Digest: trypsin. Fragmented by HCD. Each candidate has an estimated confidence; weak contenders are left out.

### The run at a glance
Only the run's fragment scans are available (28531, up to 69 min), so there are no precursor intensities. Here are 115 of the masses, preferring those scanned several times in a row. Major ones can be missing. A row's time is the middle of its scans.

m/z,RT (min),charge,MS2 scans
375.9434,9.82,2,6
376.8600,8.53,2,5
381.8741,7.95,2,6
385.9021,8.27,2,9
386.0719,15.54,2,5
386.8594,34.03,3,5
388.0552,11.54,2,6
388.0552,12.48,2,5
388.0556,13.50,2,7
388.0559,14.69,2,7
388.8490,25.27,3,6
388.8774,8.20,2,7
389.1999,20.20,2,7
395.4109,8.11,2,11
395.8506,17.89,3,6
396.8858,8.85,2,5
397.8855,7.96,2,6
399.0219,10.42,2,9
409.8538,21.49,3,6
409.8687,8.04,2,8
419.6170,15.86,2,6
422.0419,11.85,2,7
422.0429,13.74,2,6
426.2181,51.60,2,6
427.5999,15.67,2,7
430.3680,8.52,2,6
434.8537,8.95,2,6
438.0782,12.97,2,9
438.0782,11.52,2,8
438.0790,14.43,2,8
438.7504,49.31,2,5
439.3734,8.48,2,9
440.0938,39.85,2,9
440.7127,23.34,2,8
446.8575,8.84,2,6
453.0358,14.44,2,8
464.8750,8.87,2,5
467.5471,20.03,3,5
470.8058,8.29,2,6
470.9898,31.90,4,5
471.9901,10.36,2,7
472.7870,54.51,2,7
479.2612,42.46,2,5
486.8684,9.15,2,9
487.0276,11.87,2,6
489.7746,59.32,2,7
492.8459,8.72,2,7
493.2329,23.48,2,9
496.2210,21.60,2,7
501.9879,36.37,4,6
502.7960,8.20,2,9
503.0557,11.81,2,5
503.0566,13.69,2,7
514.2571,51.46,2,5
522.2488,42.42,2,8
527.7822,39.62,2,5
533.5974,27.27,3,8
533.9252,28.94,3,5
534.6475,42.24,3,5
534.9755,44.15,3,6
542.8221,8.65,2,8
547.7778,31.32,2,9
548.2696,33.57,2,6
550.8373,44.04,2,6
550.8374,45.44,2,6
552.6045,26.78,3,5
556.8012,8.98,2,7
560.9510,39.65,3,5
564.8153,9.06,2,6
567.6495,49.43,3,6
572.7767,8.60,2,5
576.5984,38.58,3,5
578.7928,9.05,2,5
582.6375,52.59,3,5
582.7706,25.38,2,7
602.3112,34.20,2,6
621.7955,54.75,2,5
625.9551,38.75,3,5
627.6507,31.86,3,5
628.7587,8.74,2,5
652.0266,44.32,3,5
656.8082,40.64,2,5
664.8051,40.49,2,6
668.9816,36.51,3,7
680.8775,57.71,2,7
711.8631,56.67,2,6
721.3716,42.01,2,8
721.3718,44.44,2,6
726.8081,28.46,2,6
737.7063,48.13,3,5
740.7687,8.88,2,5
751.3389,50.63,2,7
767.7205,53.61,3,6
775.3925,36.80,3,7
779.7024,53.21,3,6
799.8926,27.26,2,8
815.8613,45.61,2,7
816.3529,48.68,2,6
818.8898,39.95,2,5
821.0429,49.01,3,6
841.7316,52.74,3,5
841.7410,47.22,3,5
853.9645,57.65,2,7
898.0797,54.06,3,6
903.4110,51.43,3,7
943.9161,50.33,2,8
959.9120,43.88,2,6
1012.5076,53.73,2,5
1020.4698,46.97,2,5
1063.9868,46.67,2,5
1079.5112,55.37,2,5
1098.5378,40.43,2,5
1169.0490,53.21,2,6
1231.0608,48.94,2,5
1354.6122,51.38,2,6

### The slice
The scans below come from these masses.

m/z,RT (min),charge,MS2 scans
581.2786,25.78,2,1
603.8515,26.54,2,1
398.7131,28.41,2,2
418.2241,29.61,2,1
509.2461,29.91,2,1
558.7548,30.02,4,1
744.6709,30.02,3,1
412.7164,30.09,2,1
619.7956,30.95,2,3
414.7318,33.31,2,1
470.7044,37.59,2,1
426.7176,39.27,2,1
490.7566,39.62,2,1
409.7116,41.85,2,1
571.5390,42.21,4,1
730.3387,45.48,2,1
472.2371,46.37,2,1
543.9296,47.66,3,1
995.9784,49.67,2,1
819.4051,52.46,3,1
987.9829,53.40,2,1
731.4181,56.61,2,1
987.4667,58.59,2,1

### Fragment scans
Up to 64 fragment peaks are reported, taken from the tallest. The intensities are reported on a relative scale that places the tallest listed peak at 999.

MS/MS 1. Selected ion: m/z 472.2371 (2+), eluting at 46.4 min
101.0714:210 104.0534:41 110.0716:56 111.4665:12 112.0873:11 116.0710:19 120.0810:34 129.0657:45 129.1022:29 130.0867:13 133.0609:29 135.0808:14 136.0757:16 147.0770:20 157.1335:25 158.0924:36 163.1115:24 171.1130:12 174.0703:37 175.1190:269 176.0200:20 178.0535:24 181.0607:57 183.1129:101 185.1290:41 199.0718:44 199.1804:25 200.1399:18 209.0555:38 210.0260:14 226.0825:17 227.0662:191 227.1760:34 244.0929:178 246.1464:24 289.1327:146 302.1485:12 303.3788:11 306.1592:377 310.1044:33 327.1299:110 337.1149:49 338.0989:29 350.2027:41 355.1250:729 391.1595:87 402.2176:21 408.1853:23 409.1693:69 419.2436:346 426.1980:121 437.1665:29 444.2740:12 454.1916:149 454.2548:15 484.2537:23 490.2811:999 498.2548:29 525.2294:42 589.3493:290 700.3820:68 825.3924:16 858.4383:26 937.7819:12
Peak labels:
- 175.12: y1
- 306.16: y2
- 419.24: y3
- 490.28: y4
- 589.35: y5
- 227.07: b2
- 355.13: b3
- 454.19: b4
- 525.23: b5
- 158.09: y1-NH3
- 289.13: y2-NH3
- 402.22: y3-NH3
- 700.38: y6-NH3
- 209.06: b2-H2O
- 337.11: b3-H2O
- 338.10: b3-NH3
- 437.17: b4-NH3
- 199.07: a2
- 327.13: a3
- 426.20: a4
- 157.13: int AI-CO
- 171.11: int VA
- 185.13: int AI
- 244.09: int DQ
- 101.07: Imm-Q
- 104.05: Imm-M
- 112.09: Imm-R-NH3
Putative IDs:
1) [-17.0265]-QDQVAIMR	99%

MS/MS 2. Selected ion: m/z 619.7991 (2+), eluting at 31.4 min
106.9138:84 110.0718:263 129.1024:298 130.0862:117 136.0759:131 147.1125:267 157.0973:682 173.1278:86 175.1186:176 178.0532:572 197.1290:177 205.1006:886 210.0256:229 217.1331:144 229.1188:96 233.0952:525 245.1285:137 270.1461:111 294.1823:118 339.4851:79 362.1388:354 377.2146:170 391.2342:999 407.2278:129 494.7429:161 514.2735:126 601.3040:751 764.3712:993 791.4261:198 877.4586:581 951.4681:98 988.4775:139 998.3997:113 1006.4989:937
Peak labels:
- 175.12: y1
- 377.21: y3
- 514.27: y4
- 601.30: y5
- 764.37: y6
- 877.46: y7
- 1006.50: y8
- 233.10: b2
- 362.14: b3
- 988.48: y8-H2O
- 494.74: y8-H2O^2
- 205.10: a2
- 110.07: Imm-H
- 136.08: Imm-Y
Putative IDs:
1) TMELYSHTTR	90%

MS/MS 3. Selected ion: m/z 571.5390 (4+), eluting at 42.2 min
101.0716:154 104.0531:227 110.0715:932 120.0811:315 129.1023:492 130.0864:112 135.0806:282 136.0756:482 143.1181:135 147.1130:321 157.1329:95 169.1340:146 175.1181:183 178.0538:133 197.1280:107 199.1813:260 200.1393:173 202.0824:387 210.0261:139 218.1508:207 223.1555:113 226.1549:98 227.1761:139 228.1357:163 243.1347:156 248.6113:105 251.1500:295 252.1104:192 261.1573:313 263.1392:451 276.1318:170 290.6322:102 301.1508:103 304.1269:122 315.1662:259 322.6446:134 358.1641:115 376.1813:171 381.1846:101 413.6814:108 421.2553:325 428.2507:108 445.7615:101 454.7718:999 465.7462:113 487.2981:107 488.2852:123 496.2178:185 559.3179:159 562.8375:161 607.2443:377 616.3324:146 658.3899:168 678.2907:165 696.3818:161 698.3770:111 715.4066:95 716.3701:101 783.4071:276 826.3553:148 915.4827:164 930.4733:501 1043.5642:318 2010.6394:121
Peak labels:
- 147.11: y1
- 218.15: y2
- 559.32: y5
- 696.38: y6
- 783.41: y7
- 930.47: y8
- 465.75: y8^2
- 1043.56: y9
- 381.18: b3
- 496.22: b4
- 248.61: b4^2
- 826.36: b7
- 413.68: b7^2
- 129.10: y1-H2O
- 130.09: y1-NH3
- 200.14: y2-H2O
- 428.25: y4-NH3
- 301.15: int VSN
- 315.17: int SNI
- 488.29: int NIIF
- 101.07: Imm-Q
- 104.05: Imm-M
- 110.07: Imm-H
- 120.08: Imm-F
Putative IDs:
1) HKDDMQAVSNIIFSHNQVAK as its M+1 isotope	98%

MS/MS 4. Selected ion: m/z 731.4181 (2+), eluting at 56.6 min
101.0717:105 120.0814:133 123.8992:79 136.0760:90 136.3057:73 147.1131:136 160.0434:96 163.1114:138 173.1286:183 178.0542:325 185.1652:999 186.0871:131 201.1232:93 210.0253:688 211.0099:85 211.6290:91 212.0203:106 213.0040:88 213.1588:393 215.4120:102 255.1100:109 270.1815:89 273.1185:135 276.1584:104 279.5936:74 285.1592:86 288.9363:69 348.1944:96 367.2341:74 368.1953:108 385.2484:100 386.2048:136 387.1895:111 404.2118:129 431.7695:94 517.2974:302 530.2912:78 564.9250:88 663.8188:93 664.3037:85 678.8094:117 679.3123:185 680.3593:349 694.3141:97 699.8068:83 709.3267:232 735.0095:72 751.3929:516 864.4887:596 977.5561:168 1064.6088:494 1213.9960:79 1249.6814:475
Peak labels:
- 147.11: y1
- 276.16: y2
- 404.21: y3
- 517.30: y4
- 680.36: y5
- 751.39: y6
- 864.49: y7
- 977.56: y8
- 1064.61: y9
- 1249.68: y11
- 213.16: b2
- 270.18: b3
- 386.20: y3-H2O
- 387.19: y3-NH3
- 185.17: a2
- 173.13: int SI-CO
- 186.09: int GQ
- 201.12: int SI
- 255.11: int GQS-H2O
- 273.12: int GQS
- 348.19: int IAY
- 101.07: Imm-Q
- 136.08: Imm-Y
Putative IDs:
1) LVGQSIIAYLQEK	99%

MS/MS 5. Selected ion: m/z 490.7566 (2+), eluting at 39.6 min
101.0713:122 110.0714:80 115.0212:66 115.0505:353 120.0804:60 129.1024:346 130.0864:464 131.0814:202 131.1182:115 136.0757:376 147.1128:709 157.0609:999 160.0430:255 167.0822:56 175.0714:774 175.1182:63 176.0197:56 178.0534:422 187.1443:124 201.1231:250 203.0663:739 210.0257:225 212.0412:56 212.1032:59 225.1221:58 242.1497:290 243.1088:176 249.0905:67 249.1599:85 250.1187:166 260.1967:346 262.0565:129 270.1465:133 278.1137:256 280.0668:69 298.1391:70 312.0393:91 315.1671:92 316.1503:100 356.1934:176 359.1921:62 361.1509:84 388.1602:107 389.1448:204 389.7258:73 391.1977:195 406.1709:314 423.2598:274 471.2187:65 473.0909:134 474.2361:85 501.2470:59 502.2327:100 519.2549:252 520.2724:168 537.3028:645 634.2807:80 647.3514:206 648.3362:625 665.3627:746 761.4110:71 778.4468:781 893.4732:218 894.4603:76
Peak labels:
- 147.11: y1
- 260.20: y2
- 423.26: y3
- 537.30: y4
- 665.36: y5
- 778.45: y6
- 389.73: y6^2
- 893.47: y7
- 203.07: b2
- 316.15: b3
- 129.10: y1-H2O
- 130.09: y1-NH3
- 520.27: y4-NH3
- 648.34: y5-NH3
- 298.14: b3-H2O
- 175.07: a2
- 242.15: int LQ
- 243.11: int QN
- 250.12: int NY-CO
- 278.11: int NY
- 356.19: int LQN
- 391.20: int NYI
- 406.17: int QNY
- 471.22: int DLQN
- 519.25: int LQNY
- 101.07: Imm-Q
- 136.08: Imm-Y
Putative IDs:
1) SDLQNYIK	99%

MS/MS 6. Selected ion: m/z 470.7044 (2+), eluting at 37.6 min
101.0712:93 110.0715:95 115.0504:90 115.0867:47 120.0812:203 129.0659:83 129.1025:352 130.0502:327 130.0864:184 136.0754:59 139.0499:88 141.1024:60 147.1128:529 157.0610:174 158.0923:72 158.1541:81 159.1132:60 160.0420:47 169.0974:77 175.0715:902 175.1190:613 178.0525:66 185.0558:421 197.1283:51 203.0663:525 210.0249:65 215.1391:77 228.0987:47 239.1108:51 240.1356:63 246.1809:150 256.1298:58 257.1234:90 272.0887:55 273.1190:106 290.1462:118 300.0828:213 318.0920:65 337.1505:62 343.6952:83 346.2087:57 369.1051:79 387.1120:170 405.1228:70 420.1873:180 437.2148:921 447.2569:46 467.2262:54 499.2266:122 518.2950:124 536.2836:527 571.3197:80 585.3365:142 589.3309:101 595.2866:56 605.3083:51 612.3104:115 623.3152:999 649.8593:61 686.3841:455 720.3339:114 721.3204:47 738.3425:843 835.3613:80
Peak labels:
- 175.12: y1
- 290.15: y2
- 437.21: y3
- 536.28: y4
- 623.32: y5
- 738.34: y6
- 203.07: b2
- 318.09: b3
- 405.12: b4
- 158.09: y1-NH3
- 273.12: y2-NH3
- 420.19: y3-NH3
- 605.31: y5-H2O
- 720.33: y6-H2O
- 721.32: y6-NH3
- 185.06: b2-H2O
- 300.08: b3-H2O
- 387.11: b4-H2O
- 175.07: a2
- 120.08: Imm-F
Putative IDs:
1) DSDSVFDR	99%
Probable co-eluting peptide: GAQQNIIPAATGAAK, charge 3, m/z 470.93; its peaks: b2 129.07, y1 147.11, b3 257.12, y4 346.21, y5 447.26, b5 499.23, y6 518.30, y7 589.33, b6 612.31, y8 686.38

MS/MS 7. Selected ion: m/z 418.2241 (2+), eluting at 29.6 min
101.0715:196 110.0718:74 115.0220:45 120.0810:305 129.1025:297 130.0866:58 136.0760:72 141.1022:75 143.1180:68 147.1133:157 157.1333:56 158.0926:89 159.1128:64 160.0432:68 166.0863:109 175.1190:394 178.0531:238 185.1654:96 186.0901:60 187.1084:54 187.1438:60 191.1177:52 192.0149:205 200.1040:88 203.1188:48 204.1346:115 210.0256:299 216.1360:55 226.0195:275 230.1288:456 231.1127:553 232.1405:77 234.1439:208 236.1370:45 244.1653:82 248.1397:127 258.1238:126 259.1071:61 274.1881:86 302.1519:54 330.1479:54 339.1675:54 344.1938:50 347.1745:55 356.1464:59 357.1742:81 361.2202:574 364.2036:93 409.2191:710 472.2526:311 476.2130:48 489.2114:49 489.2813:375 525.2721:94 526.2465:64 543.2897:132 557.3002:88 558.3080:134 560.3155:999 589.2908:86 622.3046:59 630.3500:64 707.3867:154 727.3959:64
Peak labels:
- 175.12: y1
- 274.19: y2
- 361.22: y3
- 489.28: y4
- 560.32: y5
- 707.39: y6
- 347.17: b3
- 158.09: y1-NH3
- 344.19: y3-NH3
- 472.25: y4-NH3
- 236.14: y4-H2O^2
- 543.29: y5-NH3
- 258.12: b2-H2O
- 259.11: b2-NH3
- 330.15: b3-NH3
- 101.07: a1
- 248.14: a2
- 409.22: precursor-H2O^2
- 159.11: int SV-CO
- 187.11: int SV
- 200.10: int AQ
- 120.08: Imm-F
Putative IDs:
1) QFAQSVR	99%

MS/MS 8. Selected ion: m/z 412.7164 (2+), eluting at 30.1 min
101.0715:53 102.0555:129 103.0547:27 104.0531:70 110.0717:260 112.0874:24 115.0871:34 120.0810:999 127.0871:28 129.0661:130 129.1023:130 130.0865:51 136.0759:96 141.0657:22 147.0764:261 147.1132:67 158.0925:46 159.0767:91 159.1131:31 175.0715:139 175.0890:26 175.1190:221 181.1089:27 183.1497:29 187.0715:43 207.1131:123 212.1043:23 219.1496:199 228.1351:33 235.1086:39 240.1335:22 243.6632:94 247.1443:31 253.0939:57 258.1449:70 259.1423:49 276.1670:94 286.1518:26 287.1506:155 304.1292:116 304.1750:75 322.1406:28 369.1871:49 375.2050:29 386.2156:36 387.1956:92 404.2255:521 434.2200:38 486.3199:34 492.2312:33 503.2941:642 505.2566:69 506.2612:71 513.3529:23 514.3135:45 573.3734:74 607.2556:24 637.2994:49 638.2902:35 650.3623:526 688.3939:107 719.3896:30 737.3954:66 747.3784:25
Peak labels:
- 175.12: y1
- 276.17: y2
- 404.23: y3
- 503.29: y4
- 650.36: y5
- 737.40: y6
- 175.07: b2
- 322.14: b3
- 158.09: y1-NH3
- 259.14: y2-NH3
- 386.22: y3-H2O
- 387.20: y3-NH3
- 719.39: y6-H2O
- 304.13: b3-H2O
- 147.08: a2
- 207.11: int SF-CO
- 219.15: int FV-CO
- 228.14: int VQ
- 235.11: int SF
- 247.14: int FV
- 375.21: int FVQ
- 101.07: Imm-Q
- 112.09: Imm-R-NH3
- 120.08: Imm-F
Putative IDs:
1) SSFVQTR	99%

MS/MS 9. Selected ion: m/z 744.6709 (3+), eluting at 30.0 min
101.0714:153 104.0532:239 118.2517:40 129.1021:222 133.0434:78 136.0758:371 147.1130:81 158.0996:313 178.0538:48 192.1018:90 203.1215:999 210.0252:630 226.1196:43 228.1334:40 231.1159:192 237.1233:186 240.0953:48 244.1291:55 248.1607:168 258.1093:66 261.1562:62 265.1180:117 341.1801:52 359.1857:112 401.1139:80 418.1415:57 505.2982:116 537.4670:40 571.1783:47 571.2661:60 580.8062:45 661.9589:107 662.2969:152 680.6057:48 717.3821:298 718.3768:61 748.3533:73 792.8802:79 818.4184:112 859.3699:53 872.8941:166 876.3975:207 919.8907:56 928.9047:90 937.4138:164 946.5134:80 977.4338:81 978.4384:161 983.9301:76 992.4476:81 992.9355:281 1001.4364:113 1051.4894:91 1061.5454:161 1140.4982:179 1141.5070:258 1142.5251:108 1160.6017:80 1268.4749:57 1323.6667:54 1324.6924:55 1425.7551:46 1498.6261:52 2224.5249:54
Peak labels:
- 147.11: y1
- 248.16: y2
- 505.30: y4
- 717.38: y6
- 359.19: y6^2
- 818.42: y7
- 946.51: y8
- 1061.55: y9
- 1160.60: y10
- 580.81: y10^2
- 1323.67: y11
- 792.88: y13^2
- 872.89: y14^2
- 937.41: y15^2
- 1001.44: y16^2
- 231.12: b2
- 992.94: b16^2
- 129.10: y1-H2O
- 928.90: y15-NH3^2
- 992.45: y16-H2O^2
- 1268.47: b10-H2O
- 1498.63: b12-NH3
- 919.89: b15-NH3^2
- 983.93: b16-H2O^2
- 203.12: a2
- 228.13: int VQ
- 237.12: int TY-CO
- 240.10: int QE-H2O
- 244.13: int DK
- 258.11: int QE
- 265.12: int TY
- 341.18: int PDK
- 571.27: int PDKET
- 101.07: Imm-Q
- 104.05: Imm-M
- 133.04: Imm-C(cam)
- 136.08: Imm-Y
Putative IDs:
1) MVQEC[+57.0215]C[+57.0215]TYVDKTPDKETK	99%

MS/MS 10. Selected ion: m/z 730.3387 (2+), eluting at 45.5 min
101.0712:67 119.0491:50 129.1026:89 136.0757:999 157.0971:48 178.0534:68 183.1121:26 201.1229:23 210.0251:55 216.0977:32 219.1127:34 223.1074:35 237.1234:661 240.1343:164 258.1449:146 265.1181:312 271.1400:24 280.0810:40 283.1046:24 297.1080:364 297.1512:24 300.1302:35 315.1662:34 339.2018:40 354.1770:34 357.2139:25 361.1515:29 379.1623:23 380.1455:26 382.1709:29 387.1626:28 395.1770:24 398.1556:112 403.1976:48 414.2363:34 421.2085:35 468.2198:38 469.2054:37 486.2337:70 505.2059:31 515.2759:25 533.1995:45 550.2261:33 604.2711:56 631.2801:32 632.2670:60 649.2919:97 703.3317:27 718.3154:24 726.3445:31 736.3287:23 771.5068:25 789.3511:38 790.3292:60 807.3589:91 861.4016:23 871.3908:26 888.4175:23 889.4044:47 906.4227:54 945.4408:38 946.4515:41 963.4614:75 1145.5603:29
Peak labels:
- 297.11: y2
- 398.16: y3
- 379.16: b3
- 550.23: b5
- 649.29: b6
- 736.33: b7
- 807.36: b8
- 906.42: b9
- 963.46: b10
- 380.15: y3-H2O
- 361.15: b3-H2O
- 533.20: b5-NH3
- 631.28: b6-H2O
- 632.27: b6-NH3
- 718.32: b7-H2O
- 789.35: b8-H2O
- 790.33: b8-NH3
- 888.42: b9-H2O
- 889.40: b9-NH3
- 945.44: b10-H2O
- 1145.56: b12-H2O
- 223.11: a2
- 129.10: int VG-CO
- 157.10: int VG
- 183.11: int VT-H2O
- 201.12: int VT
- 216.10: int SQ
- 237.12: int TY-CO
- 240.13: int VSA-H2O
- 258.14: int VSA
- 265.12: int TY
- 271.14: int GNV
- 300.13: int QGN
- 315.17: int SAVG
- 357.21: int VSAV
- 387.16: int SQGN
- 421.21: int GVTY
- 101.07: Imm-Q
- 136.08: Imm-Y
- 946.45: b10-H2O isotope
Putative IDs:
1) YSQGNVSAVGVTYD	99%

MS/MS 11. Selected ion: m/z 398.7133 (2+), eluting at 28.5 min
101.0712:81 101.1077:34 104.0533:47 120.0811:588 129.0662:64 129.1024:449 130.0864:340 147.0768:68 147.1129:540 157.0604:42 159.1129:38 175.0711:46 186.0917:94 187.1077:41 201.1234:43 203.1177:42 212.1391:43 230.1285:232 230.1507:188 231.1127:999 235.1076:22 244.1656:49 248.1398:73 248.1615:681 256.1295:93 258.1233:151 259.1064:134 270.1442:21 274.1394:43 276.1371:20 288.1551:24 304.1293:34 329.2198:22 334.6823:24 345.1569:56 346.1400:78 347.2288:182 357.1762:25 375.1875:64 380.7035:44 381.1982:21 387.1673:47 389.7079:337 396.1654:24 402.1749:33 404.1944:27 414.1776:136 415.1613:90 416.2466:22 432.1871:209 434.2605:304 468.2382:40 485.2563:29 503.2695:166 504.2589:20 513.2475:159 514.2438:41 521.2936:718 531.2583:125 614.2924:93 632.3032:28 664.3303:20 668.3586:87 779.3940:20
Peak labels:
- 147.11: y1
- 248.16: y2
- 347.23: y3
- 434.26: y4
- 521.29: y5
- 668.36: y6
- 334.68: y6^2
- 276.14: b2
- 129.10: y1-H2O
- 130.09: y1-NH3
- 230.15: y2-H2O
- 329.22: y3-H2O
- 416.25: y4-H2O
- 504.26: y5-NH3
- 258.12: b2-H2O
- 259.11: b2-NH3
- 345.16: b3-H2O
- 346.14: b3-NH3
- 432.19: b4-H2O
- 531.26: b5-H2O
- 632.30: b6-H2O
- 101.07: a1
- 248.14: a2
- 389.71: precursor-H2O^2
- 147.08: int SS-CO
- 157.06: int SS-H2O
- 159.11: int SV-CO
- 175.07: int SS
- 187.11: int SV
- 201.12: int VT
- 235.11: int FS
- 256.13: int SSV-H2O
- 270.14: int SVT-H2O
- 274.14: int SSV
- 288.16: int SVT
- 375.19: int SSVT
- 101.11: Imm-K
- 120.08: Imm-F
Putative IDs:
1) QFSSVTK	99%

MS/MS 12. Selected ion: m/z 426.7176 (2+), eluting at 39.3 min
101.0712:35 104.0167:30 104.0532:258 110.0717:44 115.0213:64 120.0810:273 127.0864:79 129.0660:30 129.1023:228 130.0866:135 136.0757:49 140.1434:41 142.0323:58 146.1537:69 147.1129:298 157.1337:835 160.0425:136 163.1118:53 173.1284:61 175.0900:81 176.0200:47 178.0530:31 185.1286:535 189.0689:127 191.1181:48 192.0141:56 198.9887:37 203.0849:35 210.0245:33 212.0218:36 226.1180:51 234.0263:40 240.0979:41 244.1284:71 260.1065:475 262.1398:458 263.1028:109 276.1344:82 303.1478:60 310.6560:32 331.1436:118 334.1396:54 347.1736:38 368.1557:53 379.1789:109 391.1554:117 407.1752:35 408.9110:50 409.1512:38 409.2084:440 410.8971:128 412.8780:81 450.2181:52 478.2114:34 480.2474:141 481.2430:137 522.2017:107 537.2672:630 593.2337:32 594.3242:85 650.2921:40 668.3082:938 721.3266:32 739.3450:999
Peak labels:
- 147.11: y1
- 262.14: y2
- 409.21: y3
- 480.25: y4
- 537.27: y5
- 668.31: y6
- 739.35: y7
- 185.13: b2
- 129.10: y1-H2O
- 130.09: y1-NH3
- 244.13: y2-H2O
- 650.29: y6-H2O
- 157.13: a2
- 101.07: int GA-CO
- 129.07: int GA
- 175.09: int AM-CO
- 189.07: int MG
- 203.08: int AM
- 260.11: int AMG
- 263.10: int FD
- 276.13: int GAF
- 331.14: int AMGA
- 334.14: int AFD
- 407.18: int MGAF
- 104.05: Imm-M
- 120.08: Imm-F
Putative IDs:
1) IAMGAFDK	99%

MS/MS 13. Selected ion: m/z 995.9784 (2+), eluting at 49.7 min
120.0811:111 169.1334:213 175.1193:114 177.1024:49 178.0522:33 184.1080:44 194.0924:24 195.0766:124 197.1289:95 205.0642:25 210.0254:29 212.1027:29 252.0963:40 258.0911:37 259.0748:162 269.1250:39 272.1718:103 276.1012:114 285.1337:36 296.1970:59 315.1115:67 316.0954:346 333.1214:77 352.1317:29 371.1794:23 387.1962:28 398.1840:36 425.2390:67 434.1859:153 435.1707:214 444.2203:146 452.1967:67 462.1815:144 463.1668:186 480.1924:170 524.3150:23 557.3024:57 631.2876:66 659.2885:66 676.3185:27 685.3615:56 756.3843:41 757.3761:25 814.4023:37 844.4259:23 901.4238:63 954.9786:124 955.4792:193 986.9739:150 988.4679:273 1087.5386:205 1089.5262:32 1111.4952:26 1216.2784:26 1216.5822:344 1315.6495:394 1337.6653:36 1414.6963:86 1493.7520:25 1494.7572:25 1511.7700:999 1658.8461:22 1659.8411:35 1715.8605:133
Peak labels:
- 175.12: y1
- 387.20: y3
- 444.22: y4
- 557.30: y5
- 685.36: y6
- 814.40: y7
- 901.42: y8
- 988.47: y9
- 1087.54: y10
- 1216.58: y11
- 1315.65: y12
- 1414.70: y13
- 1511.77: y14
- 756.38: y14^2
- 1658.85: y15
- 1715.86: y16
- 276.10: b2
- 333.12: b3
- 480.19: b4
- 676.32: b6
- 1493.75: y14-H2O
- 1494.76: y14-NH3
- 212.10: b2-CH4SO
- 258.09: b2-H2O
- 259.07: b2-NH3
- 269.13: b3-CH4SO
- 315.11: b3-H2O
- 316.10: b3-NH3
- 462.18: b4-H2O
- 463.17: b4-NH3
- 659.29: b6-NH3
- 757.38: b7-H2O
- 452.20: a4
- 986.97: precursor-H2O^2
- 169.13: int PV-CO
- 197.13: int PV
- 205.06: int M[+15.9949]G
- 296.20: int PVV
- 352.13: int M[+15.9949]GF
- 425.24: int PVVE
- 120.08: Imm-F
- 1659.84: y15 isotope
Putative IDs:
1) QM[+15.9949]GFPVVEVSSEQIGPDR	99%

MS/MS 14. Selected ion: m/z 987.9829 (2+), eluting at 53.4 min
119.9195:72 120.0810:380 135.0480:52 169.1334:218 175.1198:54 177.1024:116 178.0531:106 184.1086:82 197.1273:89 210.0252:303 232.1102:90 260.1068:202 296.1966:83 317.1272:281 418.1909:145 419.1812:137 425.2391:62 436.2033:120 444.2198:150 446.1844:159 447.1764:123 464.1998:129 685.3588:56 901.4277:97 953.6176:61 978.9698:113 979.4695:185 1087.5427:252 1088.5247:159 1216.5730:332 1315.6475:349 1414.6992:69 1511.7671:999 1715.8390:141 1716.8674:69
Relative to scan 13, the neutral mass is about 15.99 Da lighter. Shared peaks include scan 13's y6, y8, y10, y11, y12, y13, y14 and y16. Shifted by that mass: scan 13's b2 to 260.11, b3 to 317.13, b4 to 464.20.
Peak labels:
- 175.12: y1
- 444.22: y4
- 685.36: y6
- 901.43: y8
- 1087.54: y10
- 1216.57: y11
- 1315.65: y12
- 1414.70: y13
- 1511.77: y14
- 1715.84: y16
- 260.11: b2
- 317.13: b3
- 464.20: b4
- 446.18: b4-H2O
- 447.18: b4-NH3
- 232.11: a2
- 436.20: a4
- 978.97: precursor-H2O^2
- 979.47: precursor-NH3^2
- 169.13: int PV-CO
- 197.13: int PV
- 296.20: int PVV
- 425.24: int PVVE
- 120.08: Imm-F
Putative IDs:
1) QMGFPVVEVSSEQIGPDR	99%

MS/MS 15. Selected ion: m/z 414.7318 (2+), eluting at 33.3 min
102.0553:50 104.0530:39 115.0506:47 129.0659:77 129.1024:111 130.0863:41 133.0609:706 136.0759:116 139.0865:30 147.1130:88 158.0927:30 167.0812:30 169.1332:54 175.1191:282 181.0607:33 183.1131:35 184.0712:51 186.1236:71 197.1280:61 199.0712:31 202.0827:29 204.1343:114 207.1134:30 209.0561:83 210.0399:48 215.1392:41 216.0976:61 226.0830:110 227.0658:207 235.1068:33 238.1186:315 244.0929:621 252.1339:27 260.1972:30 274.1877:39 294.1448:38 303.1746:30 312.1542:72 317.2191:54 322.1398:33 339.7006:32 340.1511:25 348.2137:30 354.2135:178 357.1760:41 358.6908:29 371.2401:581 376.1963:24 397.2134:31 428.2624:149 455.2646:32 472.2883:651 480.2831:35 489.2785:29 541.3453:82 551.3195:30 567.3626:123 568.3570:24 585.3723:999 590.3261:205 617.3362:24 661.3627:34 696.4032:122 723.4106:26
Peak labels:
- 175.12: y1
- 274.19: y2
- 371.24: y3
- 472.29: y4
- 585.37: y5
- 244.09: b2
- 357.18: b3
- 158.09: y1-NH3
- 354.21: y3-NH3
- 455.26: y4-NH3
- 567.36: y5-H2O
- 696.40: y6-NH3
- 348.21: y6-H2O^2
- 226.08: b2-H2O
- 227.07: b2-NH3
- 340.15: b3-NH3
- 216.10: a2
- 169.13: int PV-CO
- 197.13: int PV
- 215.14: int LT
Putative IDs:
1) DQLTPVR	99%

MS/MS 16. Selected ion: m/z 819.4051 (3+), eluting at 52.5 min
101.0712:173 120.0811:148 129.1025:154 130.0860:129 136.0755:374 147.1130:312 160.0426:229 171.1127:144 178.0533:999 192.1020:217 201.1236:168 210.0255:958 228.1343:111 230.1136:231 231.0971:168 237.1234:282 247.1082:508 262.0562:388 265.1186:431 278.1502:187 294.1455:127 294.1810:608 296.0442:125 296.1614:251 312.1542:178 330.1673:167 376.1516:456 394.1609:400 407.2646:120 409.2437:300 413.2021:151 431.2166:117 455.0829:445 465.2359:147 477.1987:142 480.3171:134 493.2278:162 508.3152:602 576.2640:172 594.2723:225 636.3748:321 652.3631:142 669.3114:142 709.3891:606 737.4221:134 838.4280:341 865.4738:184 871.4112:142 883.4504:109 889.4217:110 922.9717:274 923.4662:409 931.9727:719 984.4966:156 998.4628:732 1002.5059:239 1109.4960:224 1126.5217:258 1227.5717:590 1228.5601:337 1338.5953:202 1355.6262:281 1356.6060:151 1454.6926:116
Peak labels:
- 147.11: y1
- 294.18: y2
- 407.26: y3
- 508.32: y4
- 652.36: y6
- 709.39: y7
- 838.43: y8
- 998.46: y9
- 1126.52: y10
- 1227.57: y11
- 1355.63: y12
- 1454.69: y13
- 883.45: y16^2
- 931.97: y17^2
- 265.12: b2
- 394.16: b3
- 493.23: b4
- 594.27: b5
- 889.42: b8
- 1002.51: b9
- 129.10: y1-H2O
- 130.09: y1-NH3
- 1109.50: y10-NH3
- 1338.60: y12-NH3
- 669.31: y12-H2O^2
- 922.97: y17-H2O^2
- 923.47: y17-NH3^2
- 247.11: b2-H2O
- 376.15: b3-H2O
- 576.26: b5-H2O
- 871.41: b8-H2O
- 984.50: b9-H2O
- 237.12: a2
- 465.24: a4
- 201.12: int VT
- 228.13: int VQ
- 230.11: int QT
- 231.10: int TE
- 278.15: int TPP-H2O
- 296.16: int TPP
- 312.15: int TEV-H2O
- 330.17: int TEV
- 409.24: int PPTL
- 431.22: int TEVT
- 636.37: int PPTLVQ
- 101.07: Imm-Q
- 120.08: Imm-F
- 136.08: Imm-Y
Putative IDs:
1) YTEVTPPTLVQTQC[+57.0215]EGGSTLFK	99%

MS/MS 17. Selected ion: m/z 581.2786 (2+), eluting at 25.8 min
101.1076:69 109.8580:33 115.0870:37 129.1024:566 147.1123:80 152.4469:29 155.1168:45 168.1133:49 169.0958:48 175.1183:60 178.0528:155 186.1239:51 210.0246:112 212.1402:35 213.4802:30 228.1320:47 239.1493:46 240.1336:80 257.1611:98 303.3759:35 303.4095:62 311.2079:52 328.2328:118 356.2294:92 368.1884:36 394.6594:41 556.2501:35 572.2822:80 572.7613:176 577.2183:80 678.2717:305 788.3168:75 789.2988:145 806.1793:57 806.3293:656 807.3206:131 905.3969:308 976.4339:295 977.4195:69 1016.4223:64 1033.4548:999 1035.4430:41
Peak labels:
- 147.11: y1
- 905.40: y7
- 1033.45: y8
- 257.16: b2
- 129.10: y1-H2O
- 1016.42: y8-NH3
- 239.15: b2-H2O
- 240.13: b2-NH3
- 101.11: a1
- 572.28: precursor-H2O^2
- 572.76: precursor-NH3^2
Putative IDs:
1) KQHQQM[+15.9949]MSK	25%
2) KQHQQMM[+15.9949]SK	20%

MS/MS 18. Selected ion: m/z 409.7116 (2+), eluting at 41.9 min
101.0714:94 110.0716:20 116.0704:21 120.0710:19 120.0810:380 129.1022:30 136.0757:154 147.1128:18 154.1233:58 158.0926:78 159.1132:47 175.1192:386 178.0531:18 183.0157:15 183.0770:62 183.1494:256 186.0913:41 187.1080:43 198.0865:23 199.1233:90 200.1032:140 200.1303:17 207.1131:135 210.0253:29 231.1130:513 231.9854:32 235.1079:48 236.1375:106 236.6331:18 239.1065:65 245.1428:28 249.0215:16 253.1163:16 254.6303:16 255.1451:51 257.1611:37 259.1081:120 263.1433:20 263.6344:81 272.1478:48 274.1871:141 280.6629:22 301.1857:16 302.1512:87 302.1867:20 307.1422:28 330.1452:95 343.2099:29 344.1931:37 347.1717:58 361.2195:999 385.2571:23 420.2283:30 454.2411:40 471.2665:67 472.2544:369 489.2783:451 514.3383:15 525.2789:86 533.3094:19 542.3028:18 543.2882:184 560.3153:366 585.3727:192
Relative to scan 7, the neutral mass is about 17.03 Da lighter. Shared peaks include that scan's y1, y2, y3, y4 and y5. Moved by the same mass: that scan's b3 to 330.15.
Peak labels:
- 175.12: y1
- 274.19: y2
- 361.22: y3
- 489.28: y4
- 245.14: y4^2
- 560.32: y5
- 280.66: y5^2
- 259.11: b2
- 330.15: b3
- 158.09: y1-NH3
- 257.16: y2-NH3
- 343.21: y3-H2O
- 344.19: y3-NH3
- 471.27: y4-H2O
- 472.25: y4-NH3
- 236.14: y4-H2O^2
- 542.30: y5-H2O
- 543.29: y5-NH3
- 272.15: y5-NH3^2
- 231.11: a2
- 302.15: a3
- 159.11: int SV-CO
- 187.11: int SV
- 200.10: int AQ
- 347.17: int FAQ
- 101.07: Imm-Q
- 120.08: Imm-F
Putative IDs:
1) [-17.0265]-QFAQSVR	99%

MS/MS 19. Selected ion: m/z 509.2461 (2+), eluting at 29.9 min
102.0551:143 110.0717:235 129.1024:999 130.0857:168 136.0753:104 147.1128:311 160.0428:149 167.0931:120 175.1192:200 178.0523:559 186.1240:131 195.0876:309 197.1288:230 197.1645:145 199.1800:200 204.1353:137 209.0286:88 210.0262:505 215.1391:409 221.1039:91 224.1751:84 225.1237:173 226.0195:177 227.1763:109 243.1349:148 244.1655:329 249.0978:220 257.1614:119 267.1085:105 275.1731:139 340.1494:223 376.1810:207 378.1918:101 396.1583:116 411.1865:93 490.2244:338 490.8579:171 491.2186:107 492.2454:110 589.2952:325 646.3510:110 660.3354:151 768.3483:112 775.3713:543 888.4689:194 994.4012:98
Peak labels:
- 147.11: y1
- 204.14: y2
- 376.18: y4
- 490.22: y5
- 589.30: y6
- 660.34: y7
- 775.37: y8
- 243.13: b2
- 129.10: y1-H2O
- 130.09: y1-NH3
- 186.12: y2-H2O
- 225.12: b2-H2O
- 340.15: b3-H2O
- 411.19: b4-H2O
- 102.06: a1
- 215.14: a2
Putative IDs:
1) ELDAVNGDGK	99%

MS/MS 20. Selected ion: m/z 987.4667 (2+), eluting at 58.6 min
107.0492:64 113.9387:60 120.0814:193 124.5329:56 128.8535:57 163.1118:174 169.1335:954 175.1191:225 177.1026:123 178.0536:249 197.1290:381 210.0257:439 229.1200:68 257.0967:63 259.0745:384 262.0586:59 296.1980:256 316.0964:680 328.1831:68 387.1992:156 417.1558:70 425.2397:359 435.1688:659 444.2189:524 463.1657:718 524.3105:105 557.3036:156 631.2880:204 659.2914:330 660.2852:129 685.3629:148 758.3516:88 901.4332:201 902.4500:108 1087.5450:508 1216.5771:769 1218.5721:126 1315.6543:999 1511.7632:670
Compared with scan 13, this peptide measures about 17.02 Da lighter. Recurring here: scan 13's y4, y5, y6, y8, y10, y11, y12 and y14. Moved by the same mass: that scan's b2 to 259.07, b3 to 316.10, b4 to 463.17, b6 to 659.29.
Peak labels:
- 175.12: y1
- 387.20: y3
- 444.22: y4
- 557.30: y5
- 685.36: y6
- 901.43: y8
- 1087.55: y10
- 1216.58: y11
- 1315.65: y12
- 1511.76: y14
- 259.07: b2
- 316.10: b3
- 463.17: b4
- 659.29: b6
- 758.35: b7
- 435.17: a4
- 631.29: a6
- 169.13: int PV-CO
- 197.13: int PV
- 229.12: int VE
- 296.20: int PVV
- 425.24: int PVVE
- 524.31: int PVVEV
- 120.08: Imm-F
Putative IDs:
1) [-17.0265]-QM[+15.9949]GFPVVEVSSEQIGPDR	99%

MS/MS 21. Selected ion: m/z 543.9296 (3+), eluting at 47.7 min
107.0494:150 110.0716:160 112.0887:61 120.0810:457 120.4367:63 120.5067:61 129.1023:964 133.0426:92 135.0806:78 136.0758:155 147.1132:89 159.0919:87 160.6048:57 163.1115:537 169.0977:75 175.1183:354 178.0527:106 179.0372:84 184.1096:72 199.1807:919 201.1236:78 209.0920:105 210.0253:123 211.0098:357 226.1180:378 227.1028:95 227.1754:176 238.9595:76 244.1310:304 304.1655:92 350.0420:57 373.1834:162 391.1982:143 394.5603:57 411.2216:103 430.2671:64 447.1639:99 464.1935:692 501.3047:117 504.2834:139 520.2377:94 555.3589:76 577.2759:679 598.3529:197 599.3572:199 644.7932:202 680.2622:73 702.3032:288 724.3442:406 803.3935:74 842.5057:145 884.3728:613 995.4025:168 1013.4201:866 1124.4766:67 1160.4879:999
Peak labels:
- 175.12: y1
- 304.17: y2
- 464.19: y3
- 577.28: y4
- 724.34: y5
- 884.37: y6
- 1013.42: y7
- 1160.49: y8
- 644.79: y9^2
- 702.30: y10^2
- 227.18: b2
- 447.16: y3-NH3
- 995.40: y7-H2O
- 599.36: b5-H2O
- 199.18: a2
- 244.13: int DK
- 391.20: int DKF
- 504.28: int IDKF
- 520.24: int DKFE
- 120.08: Imm-F
- 133.04: Imm-C(cam)
Putative IDs:
1) IIDKFEC[+57.0215]FIC[+57.0215]ER	99%

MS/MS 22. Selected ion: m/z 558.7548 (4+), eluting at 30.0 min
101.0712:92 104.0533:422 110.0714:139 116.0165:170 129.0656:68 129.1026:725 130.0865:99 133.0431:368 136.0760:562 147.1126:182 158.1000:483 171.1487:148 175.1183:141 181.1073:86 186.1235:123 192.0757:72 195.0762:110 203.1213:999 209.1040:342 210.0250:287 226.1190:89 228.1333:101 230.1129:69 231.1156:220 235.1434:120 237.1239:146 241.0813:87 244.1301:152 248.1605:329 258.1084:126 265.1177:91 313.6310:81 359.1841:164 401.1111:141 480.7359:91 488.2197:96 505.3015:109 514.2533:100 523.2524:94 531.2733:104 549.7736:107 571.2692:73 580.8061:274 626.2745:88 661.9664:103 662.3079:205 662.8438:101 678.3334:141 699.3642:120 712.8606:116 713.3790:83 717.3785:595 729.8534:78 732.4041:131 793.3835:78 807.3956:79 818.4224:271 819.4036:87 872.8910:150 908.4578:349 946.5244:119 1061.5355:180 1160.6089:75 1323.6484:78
Same neutral mass as scan 9, in a different charge state and at about the same time. The peaks in common include scan 9's y4, y6, y7, y8, y9, y10, y10^2 and y14^2.
Peak labels:
- 147.11: y1
- 248.16: y2
- 505.30: y4
- 717.38: y6
- 818.42: y7
- 946.52: y8
- 1061.54: y9
- 531.27: y9^2
- 1160.61: y10
- 580.81: y10^2
- 712.86: y12^2
- 872.89: y14^2
- 231.12: b2
- 488.22: b4
- 129.10: y1-H2O
- 130.09: y1-NH3
- 699.36: y6-H2O
- 203.12: a2
- 228.13: int VQ
- 230.11: int QE-CO
- 237.12: int TY-CO
- 244.13: int DK
- 258.11: int QE
- 265.12: int TY
- 571.27: int PDKET
- 101.07: Imm-Q
- 104.05: Imm-M
- 133.04: Imm-C(cam)
- 136.08: Imm-Y
Putative IDs:
1) MVQEC[+57.0215]C[+57.0215]TYVDKTPDKETK	99%

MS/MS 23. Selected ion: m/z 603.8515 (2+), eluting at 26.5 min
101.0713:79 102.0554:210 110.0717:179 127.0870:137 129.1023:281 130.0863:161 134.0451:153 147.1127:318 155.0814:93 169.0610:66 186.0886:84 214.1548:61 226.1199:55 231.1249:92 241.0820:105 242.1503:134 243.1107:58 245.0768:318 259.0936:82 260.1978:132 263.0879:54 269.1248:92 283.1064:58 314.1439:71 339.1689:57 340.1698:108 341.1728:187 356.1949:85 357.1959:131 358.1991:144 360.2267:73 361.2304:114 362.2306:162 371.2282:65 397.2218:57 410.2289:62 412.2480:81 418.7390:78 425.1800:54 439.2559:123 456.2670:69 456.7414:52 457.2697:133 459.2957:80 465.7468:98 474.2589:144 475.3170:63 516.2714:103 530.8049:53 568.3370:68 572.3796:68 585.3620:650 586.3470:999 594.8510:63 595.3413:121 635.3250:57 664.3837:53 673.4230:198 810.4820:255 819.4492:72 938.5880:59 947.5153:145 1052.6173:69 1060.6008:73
Peak labels:
- 147.11: y1
- 260.20: y2
- 459.30: y4
- 572.38: y5
- 673.42: y6
- 810.48: y7
- 938.59: y8
- 1052.62: y9
- 155.08: b2
- 269.12: b3
- 397.22: b4
- 635.33: b6
- 819.45: b8
- 410.23: b8^2
- 947.52: b9
- 474.26: b9^2
- 1060.60: b10
- 530.80: b10^2
- 129.10: y1-H2O
- 130.09: y1-NH3
- 371.23: y3-NH3
- 516.27: b5-H2O
- 465.75: b9-NH3^2
- 127.09: a2
- 594.85: precursor-H2O^2
- 595.34: precursor-NH3^2
- 101.07: Imm-Q
- 110.07: Imm-H
Putative IDs:
1) GPNKHTLAQIK	99%

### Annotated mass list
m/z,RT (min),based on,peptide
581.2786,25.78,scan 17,KQHQQM[+15.9949]MSK (only a guess)
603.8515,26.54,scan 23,GPNKHTLAQIK
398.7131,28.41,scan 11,QFSSVTK
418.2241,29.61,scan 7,QFAQSVR
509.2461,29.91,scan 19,ELDAVNGDGK
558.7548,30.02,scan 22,MVQEC[+57.0215]C[+57.0215]TYVDKTPDKETK
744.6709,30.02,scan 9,MVQEC[+57.0215]C[+57.0215]TYVDKTPDKETK
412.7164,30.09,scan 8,SSFVQTR
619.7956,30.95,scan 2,TMELYSHTTR
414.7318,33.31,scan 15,DQLTPVR
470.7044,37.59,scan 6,DSDSVFDR
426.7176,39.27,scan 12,IAMGAFDK
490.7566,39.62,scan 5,SDLQNYIK
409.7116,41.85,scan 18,[-17.0265]-QFAQSVR
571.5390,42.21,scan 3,HKDDMQAVSNIIFSHNQVAK as its M+1 isotope
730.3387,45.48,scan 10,YSQGNVSAVGVTYD
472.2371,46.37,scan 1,[-17.0265]-QDQVAIMR
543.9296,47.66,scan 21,IIDKFEC[+57.0215]FIC[+57.0215]ER
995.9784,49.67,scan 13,QM[+15.9949]GFPVVEVSSEQIGPDR
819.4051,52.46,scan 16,YTEVTPPTLVQTQC[+57.0215]EGGSTLFK
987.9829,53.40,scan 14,QMGFPVVEVSSEQIGPDR
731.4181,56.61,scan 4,LVGQSIIAYLQEK
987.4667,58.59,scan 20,[-17.0265]-QM[+15.9949]GFPVVEVSSEQIGPDR